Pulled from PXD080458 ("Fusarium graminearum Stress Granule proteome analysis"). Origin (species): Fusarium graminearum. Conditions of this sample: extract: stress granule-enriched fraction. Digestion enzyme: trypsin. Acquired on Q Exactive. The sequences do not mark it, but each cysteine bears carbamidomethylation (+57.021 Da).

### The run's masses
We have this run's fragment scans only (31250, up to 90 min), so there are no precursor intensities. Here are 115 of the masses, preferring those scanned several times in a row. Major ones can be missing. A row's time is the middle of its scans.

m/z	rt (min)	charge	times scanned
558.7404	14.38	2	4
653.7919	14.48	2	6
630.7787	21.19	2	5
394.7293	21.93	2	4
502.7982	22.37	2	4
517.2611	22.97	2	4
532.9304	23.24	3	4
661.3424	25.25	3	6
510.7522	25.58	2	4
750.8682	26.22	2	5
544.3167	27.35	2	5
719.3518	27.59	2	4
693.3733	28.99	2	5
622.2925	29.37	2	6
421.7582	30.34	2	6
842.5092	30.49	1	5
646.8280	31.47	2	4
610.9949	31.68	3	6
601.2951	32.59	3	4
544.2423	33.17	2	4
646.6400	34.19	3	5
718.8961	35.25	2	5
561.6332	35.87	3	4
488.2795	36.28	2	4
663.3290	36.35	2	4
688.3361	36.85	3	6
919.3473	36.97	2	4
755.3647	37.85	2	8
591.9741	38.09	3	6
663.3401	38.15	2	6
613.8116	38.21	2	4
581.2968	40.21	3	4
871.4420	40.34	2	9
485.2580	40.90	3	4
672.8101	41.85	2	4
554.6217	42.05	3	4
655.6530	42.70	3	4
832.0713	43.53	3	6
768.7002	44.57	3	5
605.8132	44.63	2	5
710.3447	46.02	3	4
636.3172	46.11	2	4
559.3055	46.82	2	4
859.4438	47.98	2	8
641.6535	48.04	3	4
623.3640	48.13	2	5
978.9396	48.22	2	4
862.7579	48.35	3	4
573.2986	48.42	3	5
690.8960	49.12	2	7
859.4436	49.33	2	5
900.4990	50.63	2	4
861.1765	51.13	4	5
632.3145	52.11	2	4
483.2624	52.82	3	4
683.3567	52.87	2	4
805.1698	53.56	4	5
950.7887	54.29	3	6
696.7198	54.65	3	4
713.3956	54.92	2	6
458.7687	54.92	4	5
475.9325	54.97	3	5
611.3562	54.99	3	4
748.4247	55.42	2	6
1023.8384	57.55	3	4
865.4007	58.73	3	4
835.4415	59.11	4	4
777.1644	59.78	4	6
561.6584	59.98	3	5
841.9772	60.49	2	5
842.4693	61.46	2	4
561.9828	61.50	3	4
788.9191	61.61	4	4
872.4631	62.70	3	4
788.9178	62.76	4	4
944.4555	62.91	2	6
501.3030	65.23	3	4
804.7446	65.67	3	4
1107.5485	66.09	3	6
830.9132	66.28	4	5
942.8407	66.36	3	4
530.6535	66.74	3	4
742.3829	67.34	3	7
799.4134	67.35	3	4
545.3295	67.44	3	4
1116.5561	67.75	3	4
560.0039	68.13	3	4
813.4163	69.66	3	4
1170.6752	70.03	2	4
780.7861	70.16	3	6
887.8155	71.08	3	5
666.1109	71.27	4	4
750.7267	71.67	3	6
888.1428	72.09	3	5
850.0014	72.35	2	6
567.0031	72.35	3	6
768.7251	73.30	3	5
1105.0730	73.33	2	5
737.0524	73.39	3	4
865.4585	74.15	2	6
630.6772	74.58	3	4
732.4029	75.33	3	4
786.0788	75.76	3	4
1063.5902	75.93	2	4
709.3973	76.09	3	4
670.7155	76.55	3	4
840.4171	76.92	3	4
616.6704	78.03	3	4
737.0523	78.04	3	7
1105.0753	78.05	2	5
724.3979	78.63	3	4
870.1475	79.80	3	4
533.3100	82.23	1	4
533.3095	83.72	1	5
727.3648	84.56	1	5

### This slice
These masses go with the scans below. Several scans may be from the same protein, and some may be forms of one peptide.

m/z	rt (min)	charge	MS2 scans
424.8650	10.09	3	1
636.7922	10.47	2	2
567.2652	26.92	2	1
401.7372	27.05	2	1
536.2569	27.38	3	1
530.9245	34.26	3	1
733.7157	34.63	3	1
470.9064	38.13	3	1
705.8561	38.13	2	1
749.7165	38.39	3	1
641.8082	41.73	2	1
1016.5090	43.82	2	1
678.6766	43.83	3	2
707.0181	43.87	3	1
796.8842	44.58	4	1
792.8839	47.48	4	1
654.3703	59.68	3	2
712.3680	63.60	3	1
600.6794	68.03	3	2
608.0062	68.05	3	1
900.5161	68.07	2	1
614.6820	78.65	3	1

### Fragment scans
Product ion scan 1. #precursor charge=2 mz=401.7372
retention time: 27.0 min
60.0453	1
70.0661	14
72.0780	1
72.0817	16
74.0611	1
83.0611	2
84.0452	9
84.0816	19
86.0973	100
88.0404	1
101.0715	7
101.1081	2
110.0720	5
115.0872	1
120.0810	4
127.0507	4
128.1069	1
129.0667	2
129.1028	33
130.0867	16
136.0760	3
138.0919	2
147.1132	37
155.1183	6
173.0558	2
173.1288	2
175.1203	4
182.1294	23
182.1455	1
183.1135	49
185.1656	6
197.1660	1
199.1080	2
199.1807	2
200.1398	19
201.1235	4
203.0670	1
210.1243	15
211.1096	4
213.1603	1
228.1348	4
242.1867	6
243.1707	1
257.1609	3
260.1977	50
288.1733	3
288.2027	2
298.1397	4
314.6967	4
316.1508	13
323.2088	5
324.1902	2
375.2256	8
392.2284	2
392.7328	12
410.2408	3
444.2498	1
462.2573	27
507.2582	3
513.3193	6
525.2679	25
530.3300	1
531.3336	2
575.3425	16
Peak identities: 147.11 y1 +K | 260.20 y2 +L | 375.23 y3 +D | 462.26 y4 +S | 575.34 y5 +L | 288.17 y5++ | 228.13 b2 +QV | 129.10 y1-H2O | 130.09 y1-NH3 | 242.19 y2-H2O | 243.17 y2-NH3 | 444.25 y4-H2O | 210.12 b2-H2O | 211.11 b2-NH3 | 323.21 b3-H2O | 324.19 b3-NH3 | 410.24 b4-H2O | 525.27 b5-H2O | 101.07 a1 | 200.14 a2 | 392.73 parent-H2O++ | 173.13 internal LS-CO | 183.11 internal LS-H2O | 185.17 internal VL-CO | 201.12 internal LS | 203.07 internal SD | 213.16 internal VL | 298.14 internal LSD-H2O | 316.15 internal LSD | 60.05 S immonium | 72.08 V immonium | 84.05 Q-NH3 immonium | 84.08 K-NH3 immonium | 86.10 L/I immonium | 88.04 D immonium | 101.11 K immonium
First choice: QVLSDLK, almost certain

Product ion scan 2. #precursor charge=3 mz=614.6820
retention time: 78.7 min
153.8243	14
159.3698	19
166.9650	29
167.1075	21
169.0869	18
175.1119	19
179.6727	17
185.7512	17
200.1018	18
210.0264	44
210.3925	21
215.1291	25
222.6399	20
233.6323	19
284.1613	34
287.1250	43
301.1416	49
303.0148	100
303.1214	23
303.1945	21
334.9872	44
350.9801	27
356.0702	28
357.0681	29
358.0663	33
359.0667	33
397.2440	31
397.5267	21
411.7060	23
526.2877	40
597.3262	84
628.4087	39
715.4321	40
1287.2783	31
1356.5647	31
Peak identities: 628.41 y6 | 715.43 y7 +S | 284.16 b3 +[Acetyl]-VAA | 397.24 b4 +I | 526.29 b5 +E | 597.33 b6 +A | 200.10 internal AAG
First choice: [Acetyl]-VAAIEAIAAGFASPSALLK, about even

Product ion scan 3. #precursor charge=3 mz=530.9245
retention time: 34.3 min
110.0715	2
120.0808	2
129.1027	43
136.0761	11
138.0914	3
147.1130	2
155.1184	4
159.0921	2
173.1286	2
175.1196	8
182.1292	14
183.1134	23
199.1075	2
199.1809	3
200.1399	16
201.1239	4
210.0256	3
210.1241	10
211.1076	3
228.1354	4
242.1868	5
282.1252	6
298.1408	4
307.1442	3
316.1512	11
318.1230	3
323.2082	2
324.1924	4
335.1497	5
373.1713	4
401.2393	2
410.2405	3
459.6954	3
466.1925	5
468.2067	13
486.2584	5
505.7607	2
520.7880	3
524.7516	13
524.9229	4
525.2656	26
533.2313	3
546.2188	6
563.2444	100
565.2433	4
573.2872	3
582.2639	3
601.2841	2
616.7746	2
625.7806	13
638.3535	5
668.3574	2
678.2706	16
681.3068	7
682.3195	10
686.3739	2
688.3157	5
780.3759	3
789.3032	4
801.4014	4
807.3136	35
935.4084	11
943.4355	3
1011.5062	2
Against scan 1, the neutral mass is about 788.29 Da heavier. The peaks in common include that scan's b2. Moved by the same mass, divided by the ion's charge: that scan's y1 to 935.41 (y7 here), y5++ to 682.32 (y11++ here).
Peak identities: 175.12 y1 +R | 335.15 y2 +C | 466.19 y3 +M | 563.24 y4 +P | 282.13 y4++ | 678.27 y5 +D | 807.31 y6 +E | 935.41 y7 +K | 468.21 y7++ | 524.75 y8++ +L | 582.26 y9++ +D | 625.78 y10++ +S | 682.32 y11++ +L | 228.14 b2 +QV | 318.12 y2-NH3 | 546.22 y4-NH3 | 789.30 y6-H2O | 459.70 y7-NH3++ | 616.77 y10-H2O++ | 210.12 b2-H2O | 211.11 b2-NH3 | 323.21 b3-H2O | 324.19 b3-NH3 | 410.24 b4-H2O | 525.27 b5-H2O | 638.35 b6-H2O | 1011.51 b9-NH3 | 505.76 b9-H2O++ | 200.14 a2 | 524.92 parent-H2O+++ | 173.13 internal LS-CO | 183.11 internal LS-H2O | 201.12 internal LS | 242.19 internal LK | 298.14 internal LSD-H2O | 316.15 internal LSD | 373.17 internal KED | 486.26 internal DLKE
First choice: QVLSDLKEDPMCR, almost certain

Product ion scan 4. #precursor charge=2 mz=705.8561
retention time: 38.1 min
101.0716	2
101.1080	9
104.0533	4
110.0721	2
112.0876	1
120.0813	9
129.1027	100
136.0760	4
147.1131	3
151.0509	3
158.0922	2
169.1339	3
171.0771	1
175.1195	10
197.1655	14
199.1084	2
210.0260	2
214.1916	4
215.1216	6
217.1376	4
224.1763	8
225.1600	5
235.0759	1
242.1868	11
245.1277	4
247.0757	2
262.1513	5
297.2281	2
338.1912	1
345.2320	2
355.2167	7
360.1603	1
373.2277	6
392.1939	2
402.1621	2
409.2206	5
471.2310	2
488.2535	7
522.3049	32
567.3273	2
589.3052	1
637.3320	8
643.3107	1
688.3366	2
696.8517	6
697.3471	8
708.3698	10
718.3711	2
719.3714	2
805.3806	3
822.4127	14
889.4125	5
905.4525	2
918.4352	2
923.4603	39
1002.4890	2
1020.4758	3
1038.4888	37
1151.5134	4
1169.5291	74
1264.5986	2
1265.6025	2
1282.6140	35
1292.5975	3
Peak identities: 175.12 y1 +R | 262.15 y2 +S | 409.22 y3 +F | 522.30 y4 +L | 637.33 y5 +D | 708.37 y6 +A | 822.41 y7 +N | 923.46 y8 +T | 1038.49 y9 +D | 1169.53 y10 +M | 1282.61 y11 +L | 242.19 b2 +KL | 373.23 b3 +M | 488.25 b4 +D | 589.31 b5 +T | 889.41 b8 +NAD | 1002.49 b9 +L | 158.09 y1-NH3 | 245.13 y2-NH3 | 392.19 y3-NH3 | 805.38 y7-NH3 | 905.45 y8-H2O | 1020.48 y9-H2O | 1151.51 y10-H2O | 1264.60 y11-H2O | 224.18 b2-H2O | 225.16 b2-NH3 | 355.22 b3-H2O | 471.23 b4-NH3 | 101.11 a1 | 214.19 a2 | 345.23 a3 | 696.85 parent-H2O++ | 697.35 parent-NH3++ | 247.08 internal MD | 360.16 internal LMD | 402.16 internal DTNA | 104.05 M immonium | 112.09 R-NH3 immonium | 120.08 F immonium | 1265.60 y11-H2O isotope
First choice: KLMDTNADLFSR, almost certain

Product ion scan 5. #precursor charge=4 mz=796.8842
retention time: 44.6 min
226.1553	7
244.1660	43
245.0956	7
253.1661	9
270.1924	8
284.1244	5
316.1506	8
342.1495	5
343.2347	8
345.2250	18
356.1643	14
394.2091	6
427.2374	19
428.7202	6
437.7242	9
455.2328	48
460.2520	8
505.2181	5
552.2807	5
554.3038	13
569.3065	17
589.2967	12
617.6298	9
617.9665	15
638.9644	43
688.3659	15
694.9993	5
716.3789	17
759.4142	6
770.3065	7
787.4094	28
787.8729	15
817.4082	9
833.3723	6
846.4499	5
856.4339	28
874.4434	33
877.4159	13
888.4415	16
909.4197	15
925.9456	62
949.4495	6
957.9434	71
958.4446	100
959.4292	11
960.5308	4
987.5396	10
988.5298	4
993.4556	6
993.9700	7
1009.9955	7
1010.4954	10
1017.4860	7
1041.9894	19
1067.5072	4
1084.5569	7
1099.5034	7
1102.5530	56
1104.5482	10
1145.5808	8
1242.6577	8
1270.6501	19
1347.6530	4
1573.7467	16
Peak identities: 345.23 y3 +LGR | 460.25 y4 +D | 589.30 y5 +E | 688.37 y6 +V | 817.41 y7 +E | 888.44 y8 +A | 1017.49 y9 +E | 1145.58 y10 +K | 1347.65 y12 +SD | 1573.75 y14 +PE | 909.42 y16++ +PM[Oxidation] | 957.94 y17++ +P | 638.96 y17+++ | 993.46 y18++ +A | 1041.99 y19++ +P | 695.00 y19+++ | 1099.50 y20++ +D | 270.19 b2 +LR | 569.31 b5 +PSD | 716.38 b6 +F | 787.41 b7 +A | 394.21 b7++ | 874.44 b8 +S | 437.72 b8++ | 987.54 b9 +I | 1102.55 b10 +D | 1270.65 b12 +PA | 877.42 y16-CH4SO++ | 925.95 y17-CH4SO++ | 1010.00 y19-CH4SO++ | 1067.51 y20-CH4SO++ | 253.17 b2-NH3 | 552.28 b5-NH3 | 856.43 b8-H2O | 428.72 b8-H2O++ | 1084.56 b10-H2O | 759.41 a7 | 846.45 a8 | 1242.66 a12 | 245.10 internal PM[Oxidation] | 284.12 internal DPA | 316.15 internal SID | 342.15 internal PPM[Oxidation] | 958.44 y17++ isotope | 1010.50 y19-CH4SO++ isotope
First choice: LRPSDFASIDPAPPM[Oxidation]PESDKEAEVEDLGR, almost certain

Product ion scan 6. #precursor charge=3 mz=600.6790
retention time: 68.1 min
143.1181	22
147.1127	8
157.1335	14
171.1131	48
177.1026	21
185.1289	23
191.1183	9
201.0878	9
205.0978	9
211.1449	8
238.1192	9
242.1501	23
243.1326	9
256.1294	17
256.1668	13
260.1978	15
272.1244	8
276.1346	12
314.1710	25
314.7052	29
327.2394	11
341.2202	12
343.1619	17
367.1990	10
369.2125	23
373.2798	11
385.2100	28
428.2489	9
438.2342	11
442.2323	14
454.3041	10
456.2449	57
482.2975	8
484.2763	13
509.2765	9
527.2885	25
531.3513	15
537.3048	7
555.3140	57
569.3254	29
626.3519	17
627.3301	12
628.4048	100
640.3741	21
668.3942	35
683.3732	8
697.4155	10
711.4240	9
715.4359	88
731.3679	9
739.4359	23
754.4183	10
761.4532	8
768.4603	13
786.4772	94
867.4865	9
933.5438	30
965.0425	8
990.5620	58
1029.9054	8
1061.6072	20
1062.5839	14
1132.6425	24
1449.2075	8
Peak identities: 147.11 y1 +K | 260.20 y2 +L | 373.28 y3 +L | 531.35 y5 +SA | 628.40 y6 +P | 314.71 y6++ | 715.44 y7 +S | 786.48 y8 +A | 933.54 y9 +F | 990.56 y10 +G | 1061.61 y11 +A | 1132.64 y12 +A | 171.11 b2 +VA | 242.15 b3 +A | 484.28 b5 +IE | 555.31 b6 +A | 668.39 b7 +I | 739.44 b8 +A | 867.49 b10 +AG | 697.42 y7-H2O | 768.46 y8-H2O | 537.30 b6-H2O | 143.12 a2 | 157.13 internal AI-CO | 177.10 internal GF-CO | 185.13 internal AI | 201.09 internal EA | 205.10 internal GF | 238.12 internal ASP-H2O | 243.13 internal IE | 256.13 internal ASP | 256.17 internal AAI | 272.12 internal SPS | 276.13 internal AGF | 314.17 internal AIE | 343.16 internal ASPS | 369.21 internal PSAL | 385.21 internal AAIE | 482.30 internal PSALL
First choice: VAAIEAIAAGFASPSALLK, almost certain

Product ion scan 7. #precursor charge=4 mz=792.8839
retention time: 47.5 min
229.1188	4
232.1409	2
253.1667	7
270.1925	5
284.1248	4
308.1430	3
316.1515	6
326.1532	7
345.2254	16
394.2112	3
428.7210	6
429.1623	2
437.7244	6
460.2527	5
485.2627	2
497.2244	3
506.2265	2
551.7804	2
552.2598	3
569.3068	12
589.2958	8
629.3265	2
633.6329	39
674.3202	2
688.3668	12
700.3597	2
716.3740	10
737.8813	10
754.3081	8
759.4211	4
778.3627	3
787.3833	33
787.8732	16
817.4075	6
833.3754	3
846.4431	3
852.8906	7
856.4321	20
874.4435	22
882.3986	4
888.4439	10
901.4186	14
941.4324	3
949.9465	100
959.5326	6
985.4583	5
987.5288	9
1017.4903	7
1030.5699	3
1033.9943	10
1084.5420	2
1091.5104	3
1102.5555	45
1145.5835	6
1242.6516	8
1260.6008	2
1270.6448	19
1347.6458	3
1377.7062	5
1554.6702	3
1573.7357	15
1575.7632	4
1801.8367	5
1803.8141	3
Against scan 5, the neutral mass is about 16.00 Da lighter. Recurring here: that scan's y5, y6, y7, y8, y9, y10, y12 and y14. Moved by the same mass, divided by the ion's charge: scan 5's y16++ to 901.42, y17++ to 949.95, y17+++ to 633.63, y18++ to 985.46, y19++ to 1033.99.
Peak identities: 232.14 y2 +GR | 345.23 y3 +L | 460.25 y4 +D | 589.30 y5 +E | 688.37 y6 +V | 817.41 y7 +E | 888.44 y8 +A | 1017.49 y9 +E | 1145.58 y10 +K | 1260.60 y11 +D | 1347.65 y12 +S | 674.32 y12++ | 1573.74 y14 +PE | 852.89 y15++ +M | 1801.84 y16 +P | 901.42 y16++ | 949.95 y17++ +P | 633.63 y17+++ | 985.46 y18++ +A | 1033.99 y19++ +P | 1091.51 y20++ +D | 270.19 b2 +LR | 569.31 b5 +PSD | 716.37 b6 +F | 394.21 b7++ +A | 874.44 b8 +S | 437.72 b8++ | 987.53 b9 +I | 1102.56 b10 +D | 551.78 b10++ | 1270.64 b12 +PA | 778.36 y14-H2O++ | 941.43 y17-NH3++ | 253.17 b2-NH3 | 856.43 b8-H2O | 428.72 b8-H2O++ | 485.26 b9-H2O++ | 1084.54 b10-H2O | 846.44 a8 | 959.53 a9 | 1242.65 a12 | 229.12 internal ID | 284.12 internal DPA | 316.15 internal SID | 326.15 internal PPM | 429.16 internal PESD
First choice: LRPSDFASIDPAPPMPESDKEAEVEDLGR, almost certain

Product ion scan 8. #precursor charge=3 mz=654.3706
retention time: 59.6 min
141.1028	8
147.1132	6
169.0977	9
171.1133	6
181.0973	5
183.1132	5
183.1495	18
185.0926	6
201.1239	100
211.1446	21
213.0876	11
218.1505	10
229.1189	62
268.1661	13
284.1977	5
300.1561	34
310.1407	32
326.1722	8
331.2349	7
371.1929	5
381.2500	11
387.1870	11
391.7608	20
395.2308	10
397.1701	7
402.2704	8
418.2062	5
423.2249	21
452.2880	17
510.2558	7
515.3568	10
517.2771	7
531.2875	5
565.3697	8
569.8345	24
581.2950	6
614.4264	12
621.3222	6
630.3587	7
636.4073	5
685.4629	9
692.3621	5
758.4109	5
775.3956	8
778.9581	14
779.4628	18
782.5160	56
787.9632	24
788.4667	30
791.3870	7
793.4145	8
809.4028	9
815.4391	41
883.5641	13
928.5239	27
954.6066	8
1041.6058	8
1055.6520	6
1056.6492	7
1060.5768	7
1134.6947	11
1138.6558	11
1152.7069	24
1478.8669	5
Peak identities: 147.11 y1 +K | 218.15 y2 +A | 331.23 y3 +L | 402.27 y4 +A | 515.36 y5 +L | 614.43 y6 +V | 685.46 y7 +A | 782.52 y8 +P | 391.76 y8++ | 883.56 y9 +T | 954.61 y10 +A | 1055.65 y11 +T | 1152.71 y12 +P | 787.96 y16++ | 229.12 b2 +DL | 300.16 b3 +A | 387.19 b4 +S | 581.30 b6 +PP | 809.40 b8 +DL | 1134.69 y12-H2O | 778.96 y16-H2O++ | 201.12 a2 | 141.10 internal PA-CO | 169.10 internal PA | 183.15 internal LP-CO | 185.09 internal SP | 211.14 internal LP | 213.09 internal PD | 284.20 internal AVL | 310.14 internal PPD | 326.17 internal PDL | 371.19 internal PTAT | 397.17 internal SPPD | 423.22 internal PPDL | 452.29 internal PAVLA | 565.37 internal PAVLAL | 621.32 internal PPDLPT | 779.46 y16-H2O++ isotope | 788.47 y16++ isotope | 1056.65 y11 isotope
First choice: DLASPPDLPTATPAVLALAK, almost certain
Likely interfering peptide: GIPLIGQLVAGDR, 2+, precursor 654.88. Ions: 171.11 b2 | 268.17 b3 | 381.25 b4 | 418.21 y4 | 517.28 y5 | 630.36 y6 | 815.44 y8 | 928.52 y9 | 1041.61 y10 | 1138.66 y11

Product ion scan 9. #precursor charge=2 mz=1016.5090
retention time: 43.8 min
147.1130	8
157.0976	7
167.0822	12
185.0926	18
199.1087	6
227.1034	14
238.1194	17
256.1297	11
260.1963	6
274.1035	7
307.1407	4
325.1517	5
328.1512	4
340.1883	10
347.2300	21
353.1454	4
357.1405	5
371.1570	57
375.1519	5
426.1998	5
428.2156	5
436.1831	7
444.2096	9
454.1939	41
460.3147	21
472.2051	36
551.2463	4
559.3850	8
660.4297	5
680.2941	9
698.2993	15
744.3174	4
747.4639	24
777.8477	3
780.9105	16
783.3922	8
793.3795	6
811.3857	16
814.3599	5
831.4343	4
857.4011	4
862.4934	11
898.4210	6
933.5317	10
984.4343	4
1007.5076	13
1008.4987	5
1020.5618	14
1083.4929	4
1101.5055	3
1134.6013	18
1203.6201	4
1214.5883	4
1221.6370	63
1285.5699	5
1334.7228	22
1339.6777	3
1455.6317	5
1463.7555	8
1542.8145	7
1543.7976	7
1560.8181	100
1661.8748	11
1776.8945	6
Peak identities: 147.11 y1 +K | 260.20 y2 +L | 347.23 y3 +S | 460.31 y4 +L | 559.39 y5 +V | 660.43 y6 +T | 747.46 y7 +S | 862.49 y8 +D | 933.53 y9 +A | 1020.56 y10 +S | 1134.60 y11 +N | 1221.64 y12 +S | 1334.72 y13 +I | 1463.76 y14 +E | 1560.82 y15 +P | 780.91 y15++ | 1661.87 y16 +T | 831.43 y16++ | 1776.89 y17 +D | 185.09 b2 +PS | 256.13 b3 +A | 371.16 b4 +D | 472.21 b5 +T | 698.30 b7 +PE | 811.39 b8 +I | 898.42 b9 +S | 1285.57 b13 | 1203.62 y12-H2O | 1542.81 y15-H2O | 1543.80 y15-NH3 | 167.08 b2-H2O | 238.12 b3-H2O | 353.15 b4-H2O | 454.19 b5-H2O | 551.25 b6-H2O | 680.29 b7-H2O | 793.38 b8-H2O | 1455.63 b15-H2O | 157.10 a2 | 444.21 a5 | 783.39 a8 | 1007.51 parent-H2O++ | 199.11 internal TP | 227.10 internal PE | 274.10 internal SAD | 328.15 internal TPE | 340.19 internal PEI | 375.15 internal SADT
First choice: PSADTPEISNSADSTVLSLK, almost certain

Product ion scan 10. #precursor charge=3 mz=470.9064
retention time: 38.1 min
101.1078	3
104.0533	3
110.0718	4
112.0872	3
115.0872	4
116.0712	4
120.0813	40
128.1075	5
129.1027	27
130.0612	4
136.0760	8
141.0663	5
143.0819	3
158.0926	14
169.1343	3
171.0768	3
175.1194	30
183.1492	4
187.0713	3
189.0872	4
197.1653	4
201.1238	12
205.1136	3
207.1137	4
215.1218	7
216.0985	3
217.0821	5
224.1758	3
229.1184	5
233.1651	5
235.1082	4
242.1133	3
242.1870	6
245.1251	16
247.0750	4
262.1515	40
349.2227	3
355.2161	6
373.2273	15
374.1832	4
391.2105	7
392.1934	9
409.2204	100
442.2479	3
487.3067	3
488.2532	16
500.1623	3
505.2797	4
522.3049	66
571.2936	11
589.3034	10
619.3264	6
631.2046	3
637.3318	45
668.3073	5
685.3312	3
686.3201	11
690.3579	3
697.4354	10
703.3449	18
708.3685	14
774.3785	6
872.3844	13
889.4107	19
The same neutral mass as scan 4, at another charge and at about the same time. Shared peaks include scan 4's b5, b8, y1, y2, y3, y4, y5 and y6.
Peak identities: 175.12 y1 +R | 262.15 y2 +S | 409.22 y3 +F | 205.11 y3++ | 522.30 y4 +L | 637.33 y5 +D | 708.37 y6 +A | 242.19 b2 +KL | 373.23 b3 +M | 488.25 b4 +D | 589.30 b5 +T | 703.34 b6 +N | 774.38 b7 +A | 889.41 b8 +D | 158.09 y1-NH3 | 245.13 y2-NH3 | 391.21 y3-H2O | 392.19 y3-NH3 | 505.28 y4-NH3 | 619.33 y5-H2O | 690.36 y6-H2O | 224.18 b2-H2O | 355.22 b3-H2O | 571.29 b5-H2O | 685.33 b6-H2O | 686.32 b6-NH3 | 872.38 b8-NH3 | 101.11 a1 | 187.07 internal AD | 189.09 internal DT-CO | 201.12 internal DL-CO | 207.11 internal FS-CO | 216.10 internal TN | 217.08 internal DT | 229.12 internal DL | 235.11 internal FS | 247.08 internal MD | 104.05 M immonium | 112.09 R-NH3 immonium | 120.08 F immonium
First choice: KLMDTNADLFSR, almost certain

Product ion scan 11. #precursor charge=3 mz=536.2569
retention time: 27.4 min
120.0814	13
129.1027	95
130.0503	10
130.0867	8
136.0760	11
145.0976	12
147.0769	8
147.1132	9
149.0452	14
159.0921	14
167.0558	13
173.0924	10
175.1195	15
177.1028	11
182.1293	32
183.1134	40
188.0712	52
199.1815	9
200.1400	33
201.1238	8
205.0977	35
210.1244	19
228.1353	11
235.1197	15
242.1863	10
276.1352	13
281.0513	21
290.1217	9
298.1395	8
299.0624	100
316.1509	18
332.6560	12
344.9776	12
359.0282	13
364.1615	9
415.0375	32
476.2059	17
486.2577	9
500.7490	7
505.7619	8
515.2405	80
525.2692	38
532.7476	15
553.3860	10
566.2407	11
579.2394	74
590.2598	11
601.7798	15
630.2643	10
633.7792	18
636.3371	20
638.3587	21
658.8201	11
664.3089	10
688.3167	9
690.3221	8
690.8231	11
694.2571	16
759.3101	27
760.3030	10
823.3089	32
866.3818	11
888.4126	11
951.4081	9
Relative to scan 3, the neutral mass is about 16.00 Da heavier. Recurring here: that scan's b2 and y1. Moved by the same mass, divided by the ion's charge: that scan's y4 to 579.24, y4++ to 290.12, y5 to 694.26, y6 to 823.31, y7 to 951.41.
Peak identities: 175.12 y1 +R | 579.24 y4 +PM[Oxidation]C | 290.12 y4++ | 694.26 y5 +D | 823.31 y6 +E | 951.41 y7 +K | 476.21 y7++ | 532.75 y8++ +L | 590.26 y9++ +D | 633.78 y10++ +S | 690.32 y11++ +L | 228.14 b2 +QV | 515.24 y4-CH4SO | 630.26 y5-CH4SO | 759.31 y6-CH4SO | 500.75 y8-CH4SO++ | 601.78 y10-CH4SO++ | 210.12 b2-H2O | 525.27 b5-H2O | 638.36 b6-H2O | 505.76 b9-H2O++ | 200.14 a2 | 298.14 internal LSD-H2O | 316.15 internal LSD | 486.26 internal DLKE | 690.82 y11++ isotope
First choice: QVLSDLKEDPM[Oxidation]CR, almost certain

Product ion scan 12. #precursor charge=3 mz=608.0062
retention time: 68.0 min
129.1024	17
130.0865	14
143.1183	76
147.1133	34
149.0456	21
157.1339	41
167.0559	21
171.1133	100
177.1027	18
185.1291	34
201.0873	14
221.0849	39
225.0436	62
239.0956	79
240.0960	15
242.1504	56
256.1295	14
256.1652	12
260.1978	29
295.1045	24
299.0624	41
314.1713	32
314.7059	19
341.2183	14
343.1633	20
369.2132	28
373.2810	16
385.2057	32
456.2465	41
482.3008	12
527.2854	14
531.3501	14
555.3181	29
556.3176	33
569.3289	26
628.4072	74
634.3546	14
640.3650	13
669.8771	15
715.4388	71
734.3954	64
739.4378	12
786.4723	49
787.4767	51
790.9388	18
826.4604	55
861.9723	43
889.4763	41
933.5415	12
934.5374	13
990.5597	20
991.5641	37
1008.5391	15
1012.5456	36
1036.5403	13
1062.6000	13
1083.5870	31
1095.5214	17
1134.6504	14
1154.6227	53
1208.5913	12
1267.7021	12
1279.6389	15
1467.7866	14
Peak identities: none
First choice: no peptide assigned

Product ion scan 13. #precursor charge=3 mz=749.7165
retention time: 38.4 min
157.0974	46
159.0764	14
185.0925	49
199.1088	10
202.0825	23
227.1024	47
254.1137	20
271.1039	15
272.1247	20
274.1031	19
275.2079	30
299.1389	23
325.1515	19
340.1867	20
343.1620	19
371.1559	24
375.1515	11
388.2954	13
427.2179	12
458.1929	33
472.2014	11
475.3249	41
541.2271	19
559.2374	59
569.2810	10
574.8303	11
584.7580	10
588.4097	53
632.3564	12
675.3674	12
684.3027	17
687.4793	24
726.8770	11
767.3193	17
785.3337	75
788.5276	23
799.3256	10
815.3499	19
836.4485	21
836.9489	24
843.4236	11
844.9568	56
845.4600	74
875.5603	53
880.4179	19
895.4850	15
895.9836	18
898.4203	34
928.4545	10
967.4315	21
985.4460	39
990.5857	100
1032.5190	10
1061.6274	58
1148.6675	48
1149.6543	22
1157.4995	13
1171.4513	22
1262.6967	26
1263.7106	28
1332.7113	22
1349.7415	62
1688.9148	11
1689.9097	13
Relative to scan 9, the neutral mass is about 215.12 Da heavier. Shifted by that mass: that scan's y2 to 475.32 (y4 here), y6 to 875.56 (y8 here), y9 to 1148.67 (y11 here), y11 to 1349.74 (y13 here).
Peak identities: 275.21 y2 +KK | 388.30 y3 +L | 475.32 y4 +S | 588.41 y5 +L | 687.48 y6 +V | 788.53 y7 +T | 875.56 y8 +S | 990.59 y9 +D | 1061.63 y10 +A | 1148.67 y11 +S | 574.83 y11++ | 1262.70 y12 +N | 1349.74 y13 +S | 675.37 y13++ | 1688.91 y16 +PEI | 844.96 y16++ | 895.49 y17++ +T | 185.09 b2 +SP | 272.12 b3 +S | 343.16 b4 +A | 458.19 b5 +D | 559.24 b6 +T | 785.33 b8 +PE | 898.42 b9 +I | 985.45 b10 +S | 1332.71 y13-NH3 | 836.45 y16-NH3++ | 254.11 b3-H2O | 325.15 b4-H2O | 541.23 b6-H2O | 767.32 b8-H2O | 880.42 b9-H2O | 967.43 b10-H2O | 157.10 a2 | 159.08 internal SA | 199.11 internal TP | 202.08 internal SN | 227.10 internal PE | 274.10 internal SAD | 340.19 internal PEI | 371.16 internal PSAD | 375.15 internal SADT | 427.22 internal PEIS | 472.20 internal PSADT | 836.95 y16-NH3++ isotope | 845.46 y16++ isotope | 895.98 y17++ isotope | 1263.71 y12 isotope | 1689.91 y16 isotope
First choice: SPSADTPEISNSADSTVLSLKK, highly likely

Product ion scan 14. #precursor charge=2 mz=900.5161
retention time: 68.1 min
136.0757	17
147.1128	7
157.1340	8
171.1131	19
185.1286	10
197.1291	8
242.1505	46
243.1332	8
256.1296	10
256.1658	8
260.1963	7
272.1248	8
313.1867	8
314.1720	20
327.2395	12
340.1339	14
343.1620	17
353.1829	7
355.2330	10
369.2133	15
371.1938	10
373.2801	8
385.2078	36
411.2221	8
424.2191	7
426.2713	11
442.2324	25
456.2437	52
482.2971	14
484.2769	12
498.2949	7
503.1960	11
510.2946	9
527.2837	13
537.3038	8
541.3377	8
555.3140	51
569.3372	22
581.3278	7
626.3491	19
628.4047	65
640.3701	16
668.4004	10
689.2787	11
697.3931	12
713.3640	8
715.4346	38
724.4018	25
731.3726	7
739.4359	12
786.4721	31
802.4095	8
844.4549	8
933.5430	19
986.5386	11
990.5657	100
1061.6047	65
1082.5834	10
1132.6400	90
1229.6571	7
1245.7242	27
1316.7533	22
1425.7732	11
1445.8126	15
The same neutral mass as scan 6, at another charge and at about the same time. The peaks in common include that scan's y3, y6, y7, y8, y9, y10, y11 and y12.
Peak identities: 147.11 y1 +K | 260.20 y2 +L | 373.28 y3 +L | 628.40 y6 +PSA | 715.43 y7 +S | 786.47 y8 +A | 933.54 y9 +F | 990.57 y10 +G | 1061.60 y11 +A | 1132.64 y12 +A | 1245.72 y13 +I | 1316.75 y14 +A | 1445.81 y15 +E | 171.11 b2 +VA | 242.15 b3 +A | 355.23 b4 +I | 484.28 b5 +E | 555.31 b6 +A | 668.40 b7 +I | 739.44 b8 +A | 537.30 b6-H2O | 327.24 a4 | 157.13 internal AI-CO | 185.13 internal AI | 243.13 internal IE | 256.13 internal ASP | 256.17 internal AAI | 272.12 internal SPS | 313.19 internal IAAG | 314.17 internal AIE | 343.16 internal ASPS | 369.21 internal PSAL | 385.21 internal AAIE | 482.30 internal PSALL
First choice: VAAIEAIAAGFASPSALLK, almost certain

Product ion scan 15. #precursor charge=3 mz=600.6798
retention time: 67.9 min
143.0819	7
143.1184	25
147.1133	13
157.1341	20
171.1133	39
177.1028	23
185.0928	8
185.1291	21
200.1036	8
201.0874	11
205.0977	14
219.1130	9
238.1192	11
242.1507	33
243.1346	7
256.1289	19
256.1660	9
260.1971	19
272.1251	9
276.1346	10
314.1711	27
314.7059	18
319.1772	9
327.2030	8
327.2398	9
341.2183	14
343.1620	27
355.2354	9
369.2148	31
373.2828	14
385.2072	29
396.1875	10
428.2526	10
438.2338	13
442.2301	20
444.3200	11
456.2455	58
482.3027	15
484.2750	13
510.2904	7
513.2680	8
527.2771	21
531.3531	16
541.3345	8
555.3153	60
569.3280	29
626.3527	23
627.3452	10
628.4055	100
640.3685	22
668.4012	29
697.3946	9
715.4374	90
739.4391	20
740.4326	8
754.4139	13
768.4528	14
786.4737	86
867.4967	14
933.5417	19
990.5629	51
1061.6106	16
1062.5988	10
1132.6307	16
The same neutral mass as scan 14, at another charge and at about the same time. Recurring here: that scan's y3, y6, y7, y8, y9, y10, y11 and y12.
Peak identities: 147.11 y1 +K | 260.20 y2 +L | 373.28 y3 +L | 444.32 y4 +A | 531.35 y5 +S | 628.41 y6 +P | 314.71 y6++ | 715.44 y7 +S | 786.47 y8 +A | 933.54 y9 +F | 990.56 y10 +G | 1061.61 y11 +A | 1132.63 y12 +A | 171.11 b2 +VA | 242.15 b3 +A | 355.24 b4 +I | 484.28 b5 +E | 555.32 b6 +A | 668.40 b7 +I | 739.44 b8 +A | 867.50 b10 +AG | 143.12 a2 | 327.24 a4 | 143.08 internal AA | 157.13 internal AI-CO | 177.10 internal GF-CO | 185.09 internal SP | 185.13 internal AI | 200.10 internal AAG | 201.09 internal EA | 205.10 internal GF | 219.11 internal FA | 238.12 internal ASP-H2O | 243.13 internal IE | 256.13 internal ASP | 256.17 internal AAI | 272.13 internal SPS | 276.13 internal AGF | 314.17 internal AIE | 327.20 internal AIAA | 343.16 internal ASPS | 369.21 internal PSAL | 385.21 internal AAIE | 482.30 internal PSALL
First choice: VAAIEAIAAGFASPSALLK, almost certain

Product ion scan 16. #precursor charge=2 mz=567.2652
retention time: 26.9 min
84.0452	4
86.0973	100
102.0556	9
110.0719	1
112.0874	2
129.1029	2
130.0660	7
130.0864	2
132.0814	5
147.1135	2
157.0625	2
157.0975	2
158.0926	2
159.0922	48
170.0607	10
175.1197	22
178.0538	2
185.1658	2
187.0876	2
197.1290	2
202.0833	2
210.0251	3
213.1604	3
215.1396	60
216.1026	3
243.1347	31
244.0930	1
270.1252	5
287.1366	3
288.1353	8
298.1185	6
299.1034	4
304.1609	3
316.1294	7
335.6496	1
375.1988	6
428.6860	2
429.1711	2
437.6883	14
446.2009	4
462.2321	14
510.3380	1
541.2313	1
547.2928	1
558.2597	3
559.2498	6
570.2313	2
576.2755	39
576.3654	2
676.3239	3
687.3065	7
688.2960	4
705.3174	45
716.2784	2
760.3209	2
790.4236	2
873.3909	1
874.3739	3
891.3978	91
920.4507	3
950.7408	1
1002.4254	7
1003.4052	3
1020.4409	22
Peak identities: 175.12 y1 +R | 304.16 y2 +E | 375.20 y3 +A | 462.23 y4 +S | 576.28 y5 +N | 705.32 y6 +E | 891.40 y7 +W | 446.20 y7++ | 1020.44 y8 +E | 243.13 b2 +IE | 558.26 b4 +WE | 158.09 y1-NH3 | 287.14 y2-NH3 | 559.25 y5-NH3 | 687.31 y6-H2O | 688.30 y6-NH3 | 873.39 y7-H2O | 874.37 y7-NH3 | 437.69 y7-NH3++ | 1002.43 y8-H2O | 1003.41 y8-NH3 | 215.14 a2 | 202.08 internal NS | 244.09 internal EN | 288.14 internal EW-CO | 298.12 internal EW-H2O | 316.13 internal EW | 84.05 E-H2O immonium | 86.10 L/I immonium | 102.06 E immonium | 112.09 R-NH3 immonium | 159.09 W immonium
First choice: IEWENSAER, almost certain

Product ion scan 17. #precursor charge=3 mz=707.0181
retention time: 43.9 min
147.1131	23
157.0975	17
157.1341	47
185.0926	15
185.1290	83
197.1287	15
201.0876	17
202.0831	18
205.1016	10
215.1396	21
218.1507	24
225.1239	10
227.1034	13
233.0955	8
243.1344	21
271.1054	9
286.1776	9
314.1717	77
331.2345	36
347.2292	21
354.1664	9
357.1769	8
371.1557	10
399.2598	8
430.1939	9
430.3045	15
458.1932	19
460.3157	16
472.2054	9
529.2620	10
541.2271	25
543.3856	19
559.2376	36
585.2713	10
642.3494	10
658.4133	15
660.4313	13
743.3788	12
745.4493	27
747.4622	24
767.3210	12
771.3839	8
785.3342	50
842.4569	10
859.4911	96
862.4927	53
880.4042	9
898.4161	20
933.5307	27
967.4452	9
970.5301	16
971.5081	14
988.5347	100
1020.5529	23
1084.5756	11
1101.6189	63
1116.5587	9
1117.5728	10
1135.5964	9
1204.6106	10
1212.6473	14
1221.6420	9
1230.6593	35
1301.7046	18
Compared with scan 9, this peptide measures about 87.03 Da heavier. Shared peaks include scan 9's y3, y4, y6, y7, y8, y9, y10 and y12. Moved by the same mass: that scan's b4 to 458.19 (b5 here), b5 to 559.24 (b6 here), b7 to 785.33 (b8 here), b8 to 898.42 (b9 here).
Peak identities: 147.11 y1 +K | 347.23 y3 +SL | 460.32 y4 +L | 660.43 y6 +TV | 747.46 y7 +S | 862.49 y8 +D | 933.53 y9 +A | 1020.55 y10 +S | 1221.64 y12 +SN | 185.09 b2 +SP | 458.19 b5 +SAD | 559.24 b6 +T | 785.33 b8 +PE | 898.42 b9 +I | 1117.57 y11-NH3 | 1204.61 y12-NH3 | 541.23 b6-H2O | 767.32 b8-H2O | 880.40 b9-H2O | 967.45 b10-H2O | 157.10 a2 | 430.19 a5 | 371.16 internal PSAD | 472.21 internal PSADT
First choice: SPSADTPEISNSADSTVLSLK, almost certain
Likely interfering peptide: LAELENSDLVLAK, 2+, precursor 707.89. Ions: 185.13 b2 | 218.15 y2 | 314.17 b3 | 331.23 y3 | 430.30 y4 | 543.39 y5 | 658.41 y6 | 745.45 y7 | 859.49 y8 | 988.53 y9 | 1101.62 y10 | 1230.66 y11 | 1301.70 y12

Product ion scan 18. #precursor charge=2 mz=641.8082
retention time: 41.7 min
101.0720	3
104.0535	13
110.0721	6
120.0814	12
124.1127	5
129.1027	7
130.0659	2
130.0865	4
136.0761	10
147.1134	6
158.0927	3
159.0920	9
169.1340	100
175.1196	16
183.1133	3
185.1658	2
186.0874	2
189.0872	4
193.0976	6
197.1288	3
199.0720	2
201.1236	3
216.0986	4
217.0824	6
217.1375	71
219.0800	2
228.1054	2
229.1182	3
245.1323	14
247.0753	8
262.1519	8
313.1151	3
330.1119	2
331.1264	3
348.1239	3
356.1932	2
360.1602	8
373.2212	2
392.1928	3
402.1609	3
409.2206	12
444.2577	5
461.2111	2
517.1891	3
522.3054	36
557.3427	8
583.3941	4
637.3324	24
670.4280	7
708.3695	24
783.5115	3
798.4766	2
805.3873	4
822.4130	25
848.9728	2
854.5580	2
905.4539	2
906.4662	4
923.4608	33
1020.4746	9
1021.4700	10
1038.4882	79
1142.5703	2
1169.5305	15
Compared with scan 10, the neutral mass is about 128.10 Da lighter. Shared peaks include scan 10's y1, y2, y3, y4, y5 and y6. Moved by the same mass: scan 10's b3 to 245.13 (b2 here), b4 to 360.16 (b3 here), b5 to 461.21 (b4 here).
Peak identities: 175.12 y1 +R | 262.15 y2 +S | 409.22 y3 +F | 522.31 y4 +L | 637.33 y5 +D | 708.37 y6 +A | 822.41 y7 +N | 923.46 y8 +T | 1038.49 y9 +D | 1169.53 y10 +M | 245.13 b2 +LM | 360.16 b3 +D | 461.21 b4 +T | 1021.47 b9 | 158.09 y1-NH3 | 392.19 y3-NH3 | 805.39 y7-NH3 | 905.45 y8-H2O | 1020.47 y9-H2O | 217.14 a2 | 186.09 internal NA | 189.09 internal DT-CO | 199.07 internal DT-H2O | 201.12 internal DL-CO | 216.10 internal TN | 217.08 internal DT | 219.08 internal MD-CO | 229.12 internal DL | 247.08 internal MD | 313.12 internal DTN-H2O | 330.11 internal MDT-H2O | 331.13 internal DTN | 348.12 internal MDT | 402.16 internal DTNA | 104.05 M immonium | 120.08 F immonium
First choice: LMDTNADLFSR, almost certain

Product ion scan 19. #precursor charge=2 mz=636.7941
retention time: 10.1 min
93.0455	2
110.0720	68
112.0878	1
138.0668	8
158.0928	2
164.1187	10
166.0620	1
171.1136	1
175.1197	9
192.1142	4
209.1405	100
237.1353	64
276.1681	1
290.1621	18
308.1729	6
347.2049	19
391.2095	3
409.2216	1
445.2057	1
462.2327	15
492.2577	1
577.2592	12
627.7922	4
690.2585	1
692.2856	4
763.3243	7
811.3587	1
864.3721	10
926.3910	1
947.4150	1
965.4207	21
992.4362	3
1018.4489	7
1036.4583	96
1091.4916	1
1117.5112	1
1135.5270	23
Peak identities: 175.12 y1 +R | 276.17 y2 +T | 347.20 y3 +A | 462.23 y4 +D | 577.26 y5 +D | 692.29 y6 +D | 763.32 y7 +A | 864.37 y8 +T | 965.42 y9 +T | 1036.46 y10 +A | 1135.53 y11 +V | 237.14 b2 +HV | 308.17 b3 +A | 409.22 b4 +T | 811.36 b8 | 926.39 b9 +D | 158.09 y1-NH3 | 445.21 y4-NH3 | 947.42 y9-H2O | 1018.45 y10-H2O | 1117.51 y11-H2O | 290.16 b3-H2O | 391.21 b4-H2O | 492.26 b5-H2O | 209.14 a2 | 627.79 parent-H2O++ | 171.11 internal VA | 110.07 H immonium | 112.09 R-NH3 immonium
First choice: HVATTADDDATR, almost certain

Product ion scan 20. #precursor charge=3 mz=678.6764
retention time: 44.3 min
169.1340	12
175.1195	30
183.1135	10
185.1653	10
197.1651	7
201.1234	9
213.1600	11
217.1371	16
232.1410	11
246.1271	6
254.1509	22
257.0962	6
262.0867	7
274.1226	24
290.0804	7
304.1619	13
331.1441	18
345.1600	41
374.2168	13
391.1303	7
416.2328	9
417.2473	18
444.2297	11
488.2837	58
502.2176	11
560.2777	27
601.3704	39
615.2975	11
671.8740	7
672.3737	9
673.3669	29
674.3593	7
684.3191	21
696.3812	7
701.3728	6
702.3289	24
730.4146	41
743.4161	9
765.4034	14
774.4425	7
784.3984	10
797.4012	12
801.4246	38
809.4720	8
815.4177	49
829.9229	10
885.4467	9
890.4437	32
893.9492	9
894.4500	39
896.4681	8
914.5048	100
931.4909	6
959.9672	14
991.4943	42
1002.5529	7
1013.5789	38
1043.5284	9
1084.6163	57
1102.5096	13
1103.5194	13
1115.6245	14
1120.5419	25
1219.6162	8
Peak identities: 175.12 y1 +R | 304.16 y2 +E | 417.25 y3 +I | 488.28 y4 +A | 601.37 y5 +I | 730.41 y6 +E | 890.44 y7 +C | 991.49 y8 +T | 1120.54 y9 +E | 1219.62 y10 +V | 502.22 b4 | 615.30 b5 +I | 702.33 b6 +S | 815.42 b7 +I | 1043.53 b9 +VE | 1102.51 y9-H2O | 1103.52 y9-NH3 | 684.32 b6-H2O | 797.40 b7-H2O | 896.47 b8-H2O | 391.13 internal ETC
First choice: KEEDISIVETCEIAIER, almost certain

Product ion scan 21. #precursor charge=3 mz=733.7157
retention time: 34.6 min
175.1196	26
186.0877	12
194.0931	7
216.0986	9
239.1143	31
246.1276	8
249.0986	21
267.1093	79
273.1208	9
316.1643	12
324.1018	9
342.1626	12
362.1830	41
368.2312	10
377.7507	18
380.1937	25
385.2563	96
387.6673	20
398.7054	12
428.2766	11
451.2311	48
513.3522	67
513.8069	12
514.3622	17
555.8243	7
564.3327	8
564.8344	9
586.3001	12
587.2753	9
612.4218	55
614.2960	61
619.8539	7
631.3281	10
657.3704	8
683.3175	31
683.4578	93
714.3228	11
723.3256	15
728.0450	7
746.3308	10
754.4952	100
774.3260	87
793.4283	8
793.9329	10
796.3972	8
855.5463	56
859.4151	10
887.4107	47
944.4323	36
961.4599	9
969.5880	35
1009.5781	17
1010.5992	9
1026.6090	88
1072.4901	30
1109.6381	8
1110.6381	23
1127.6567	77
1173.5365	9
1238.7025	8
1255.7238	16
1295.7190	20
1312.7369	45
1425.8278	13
Peak identities: 175.12 y1 +R | 385.26 y3 +PL | 513.35 y4 +K | 612.42 y5 +V | 683.46 y6 +A | 754.50 y7 +A | 377.75 y7++ | 855.55 y8 +T | 428.28 y8++ | 969.59 y9 +N | 1026.61 y10 +G | 513.81 y10++ | 1127.66 y11 +T | 564.33 y11++ | 1255.72 y12 +Q | 1312.74 y13 +G | 1425.83 y14 +L | 793.43 y15++ +C | 267.11 b2 +HE | 380.19 b3 +L | 451.23 b4 +A | 614.30 b5 +Y | 774.33 b6 +C | 387.67 b6++ | 887.41 b7 +L | 944.43 b8 +G | 1072.49 b9 +Q | 1173.54 b10 +T | 587.28 b10++ | 723.33 b13++ +GNT | 368.23 y3-NH3 | 1009.58 y10-NH3 | 1109.64 y11-H2O | 1110.64 y11-NH3 | 555.82 y11-NH3++ | 619.85 y12-NH3++ | 1295.72 y13-NH3 | 249.10 b2-H2O | 362.18 b3-H2O | 714.32 b13-H2O++ | 239.11 a2 | 586.30 a5 | 746.33 a6 | 859.42 a7 | 728.05 parent-NH3+++ | 186.09 internal GQ | 216.10 internal NT | 273.12 internal TGN | 324.10 internal YC | 564.83 y11++ isotope | 793.93 y15++ isotope
First choice: HELAYCLGQTGNTAAVKPLR, almost certain

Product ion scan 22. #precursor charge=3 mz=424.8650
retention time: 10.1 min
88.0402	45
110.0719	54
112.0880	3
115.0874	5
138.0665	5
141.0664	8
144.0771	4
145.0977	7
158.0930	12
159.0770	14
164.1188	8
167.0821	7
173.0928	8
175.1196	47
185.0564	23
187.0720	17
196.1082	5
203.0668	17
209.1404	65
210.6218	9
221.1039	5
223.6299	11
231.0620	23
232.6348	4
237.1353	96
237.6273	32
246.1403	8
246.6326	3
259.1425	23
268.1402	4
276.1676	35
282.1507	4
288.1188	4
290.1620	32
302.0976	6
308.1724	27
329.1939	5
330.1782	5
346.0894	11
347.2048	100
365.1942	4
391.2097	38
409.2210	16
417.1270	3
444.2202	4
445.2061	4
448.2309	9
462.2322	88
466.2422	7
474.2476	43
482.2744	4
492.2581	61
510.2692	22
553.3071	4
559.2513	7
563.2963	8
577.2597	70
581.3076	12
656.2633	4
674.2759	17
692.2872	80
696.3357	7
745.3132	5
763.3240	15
Same neutral mass as scan 19, at another charge and at about the same time. Recurring here: scan 19's b4, y1, y2, y3, y4, y5, y6 and y7.
Peak identities: 175.12 y1 +R | 276.17 y2 +T | 347.20 y3 +A | 462.23 y4 +D | 577.26 y5 +D | 692.29 y6 +D | 763.32 y7 +A | 237.14 b2 +HV | 308.17 b3 +A | 409.22 b4 +T | 510.27 b5 +T | 581.31 b6 +A | 696.34 b7 +D | 158.09 y1-NH3 | 259.14 y2-NH3 | 329.19 y3-H2O | 330.18 y3-NH3 | 444.22 y4-H2O | 445.21 y4-NH3 | 559.25 y5-H2O | 674.28 y6-H2O | 745.31 y7-H2O | 290.16 b3-H2O | 391.21 b4-H2O | 196.11 b4-H2O++ | 492.26 b5-H2O | 246.63 b5-H2O++ | 563.30 b6-H2O | 282.15 b6-H2O++ | 209.14 a2 | 482.27 a5 | 553.31 a6 | 145.10 internal AT-CO | 159.08 internal AD-CO | 173.09 internal AT | 187.07 internal AD | 203.07 internal DD-CO | 231.06 internal DD | 288.12 internal TAD | 302.10 internal ADD | 346.09 internal DDD | 417.13 internal ADDD | 88.04 D immonium | 110.07 H immonium | 112.09 R-NH3 immonium
First choice: HVATTADDDATR, almost certain

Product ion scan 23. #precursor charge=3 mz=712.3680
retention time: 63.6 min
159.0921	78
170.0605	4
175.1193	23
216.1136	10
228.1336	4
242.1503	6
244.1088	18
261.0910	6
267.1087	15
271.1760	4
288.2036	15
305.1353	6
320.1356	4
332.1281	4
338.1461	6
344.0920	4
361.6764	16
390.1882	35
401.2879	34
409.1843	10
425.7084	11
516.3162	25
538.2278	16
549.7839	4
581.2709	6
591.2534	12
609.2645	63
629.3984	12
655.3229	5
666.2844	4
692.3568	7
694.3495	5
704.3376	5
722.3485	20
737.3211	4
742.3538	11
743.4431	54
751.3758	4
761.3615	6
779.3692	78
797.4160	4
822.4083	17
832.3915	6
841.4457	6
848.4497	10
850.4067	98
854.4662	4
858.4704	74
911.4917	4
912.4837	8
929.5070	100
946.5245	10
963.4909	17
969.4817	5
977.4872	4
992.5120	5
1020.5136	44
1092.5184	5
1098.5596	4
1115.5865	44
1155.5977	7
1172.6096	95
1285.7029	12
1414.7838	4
Peak identities: 175.12 y1 +R | 288.20 y2 +L | 401.29 y3 +I | 516.32 y4 +D | 629.40 y5 +L | 743.44 y6 +N | 858.47 y7 +D | 929.51 y8 +A | 1115.59 y9 +W | 1172.61 y10 +G | 1285.70 y11 +L | 267.11 b2 +HE | 338.15 b3 +A | 409.18 b4 +A | 538.23 b5 +E | 609.26 b6 +A | 305.14 b6++ | 722.35 b7 +L | 361.68 b7++ | 779.37 b8 +G | 390.19 b8++ | 850.41 b9 +A | 425.71 b9++ | 963.49 b10 +L | 1020.51 b11 +G | 271.18 y2-NH3 | 841.45 y7-NH3 | 911.49 y8-H2O | 912.48 y8-NH3 | 1098.56 y9-NH3 | 549.78 y9-NH3++ | 320.14 b3-H2O | 591.25 b6-H2O | 704.34 b7-H2O | 761.36 b8-H2O | 832.39 b9-H2O | 581.27 a6 | 694.35 a7 | 751.38 a8 | 822.41 a9 | 992.51 a11 | 216.11 internal GW-CO | 228.13 internal NL | 242.15 internal ALG | 244.11 internal GW | 159.09 W immonium
First choice: HEAAEALGALGWADNLDILR, almost certain

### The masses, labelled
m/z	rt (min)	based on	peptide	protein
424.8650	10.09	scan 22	HVATTADDDATR	LIA1
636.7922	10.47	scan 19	HVATTADDDATR	LIA1
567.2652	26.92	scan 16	IEWENSAER	LIA1
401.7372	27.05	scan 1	QVLSDLK	LIA1
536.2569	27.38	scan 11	QVLSDLKEDPM[Oxidation]CR	LIA1
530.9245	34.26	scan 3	QVLSDLKEDPMCR	LIA1
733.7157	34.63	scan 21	HELAYCLGQTGNTAAVKPLR	LIA1
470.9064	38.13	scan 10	KLMDTNADLFSR	LIA1
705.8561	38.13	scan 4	KLMDTNADLFSR	LIA1
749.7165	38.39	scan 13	SPSADTPEISNSADSTVLSLKK	LIA1
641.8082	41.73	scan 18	LMDTNADLFSR	LIA1
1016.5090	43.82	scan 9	PSADTPEISNSADSTVLSLK	LIA1
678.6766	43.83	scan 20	KEEDISIVETCEIAIER	LIA1
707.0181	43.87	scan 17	SPSADTPEISNSADSTVLSLK	LIA1
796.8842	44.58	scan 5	LRPSDFASIDPAPPM[Oxidation]PESDKEAEVEDLGR	LIA1
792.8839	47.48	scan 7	LRPSDFASIDPAPPMPESDKEAEVEDLGR	LIA1
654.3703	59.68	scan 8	DLASPPDLPTATPAVLALAK	LIA1
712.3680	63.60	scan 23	HEAAEALGALGWADNLDILR	LIA1
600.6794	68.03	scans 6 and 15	VAAIEAIAAGFASPSALLK	LIA1
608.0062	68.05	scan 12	unassigned	-
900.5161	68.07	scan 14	VAAIEAIAAGFASPSALLK	LIA1
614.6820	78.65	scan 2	[Acetyl]-VAAIEAIAAGFASPSALLK (only a guess)	LIA1, if the peptide is right

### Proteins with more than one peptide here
- Scans 1, 3, 4, 5, 6, 7, 8, 9, 10, 11, 13, 14, 15, 16, 17, 18, 19, 20, 21, 22 and 23: 15 peptides of Deoxyhypusine hydroxylase (LIA1, Q4HZ35, Gibberella zeae). These scans cover residues 2-23, 44-127, 133-158, 163-203 and 212-231 of its 337 residues. Scan 2 may belong here too.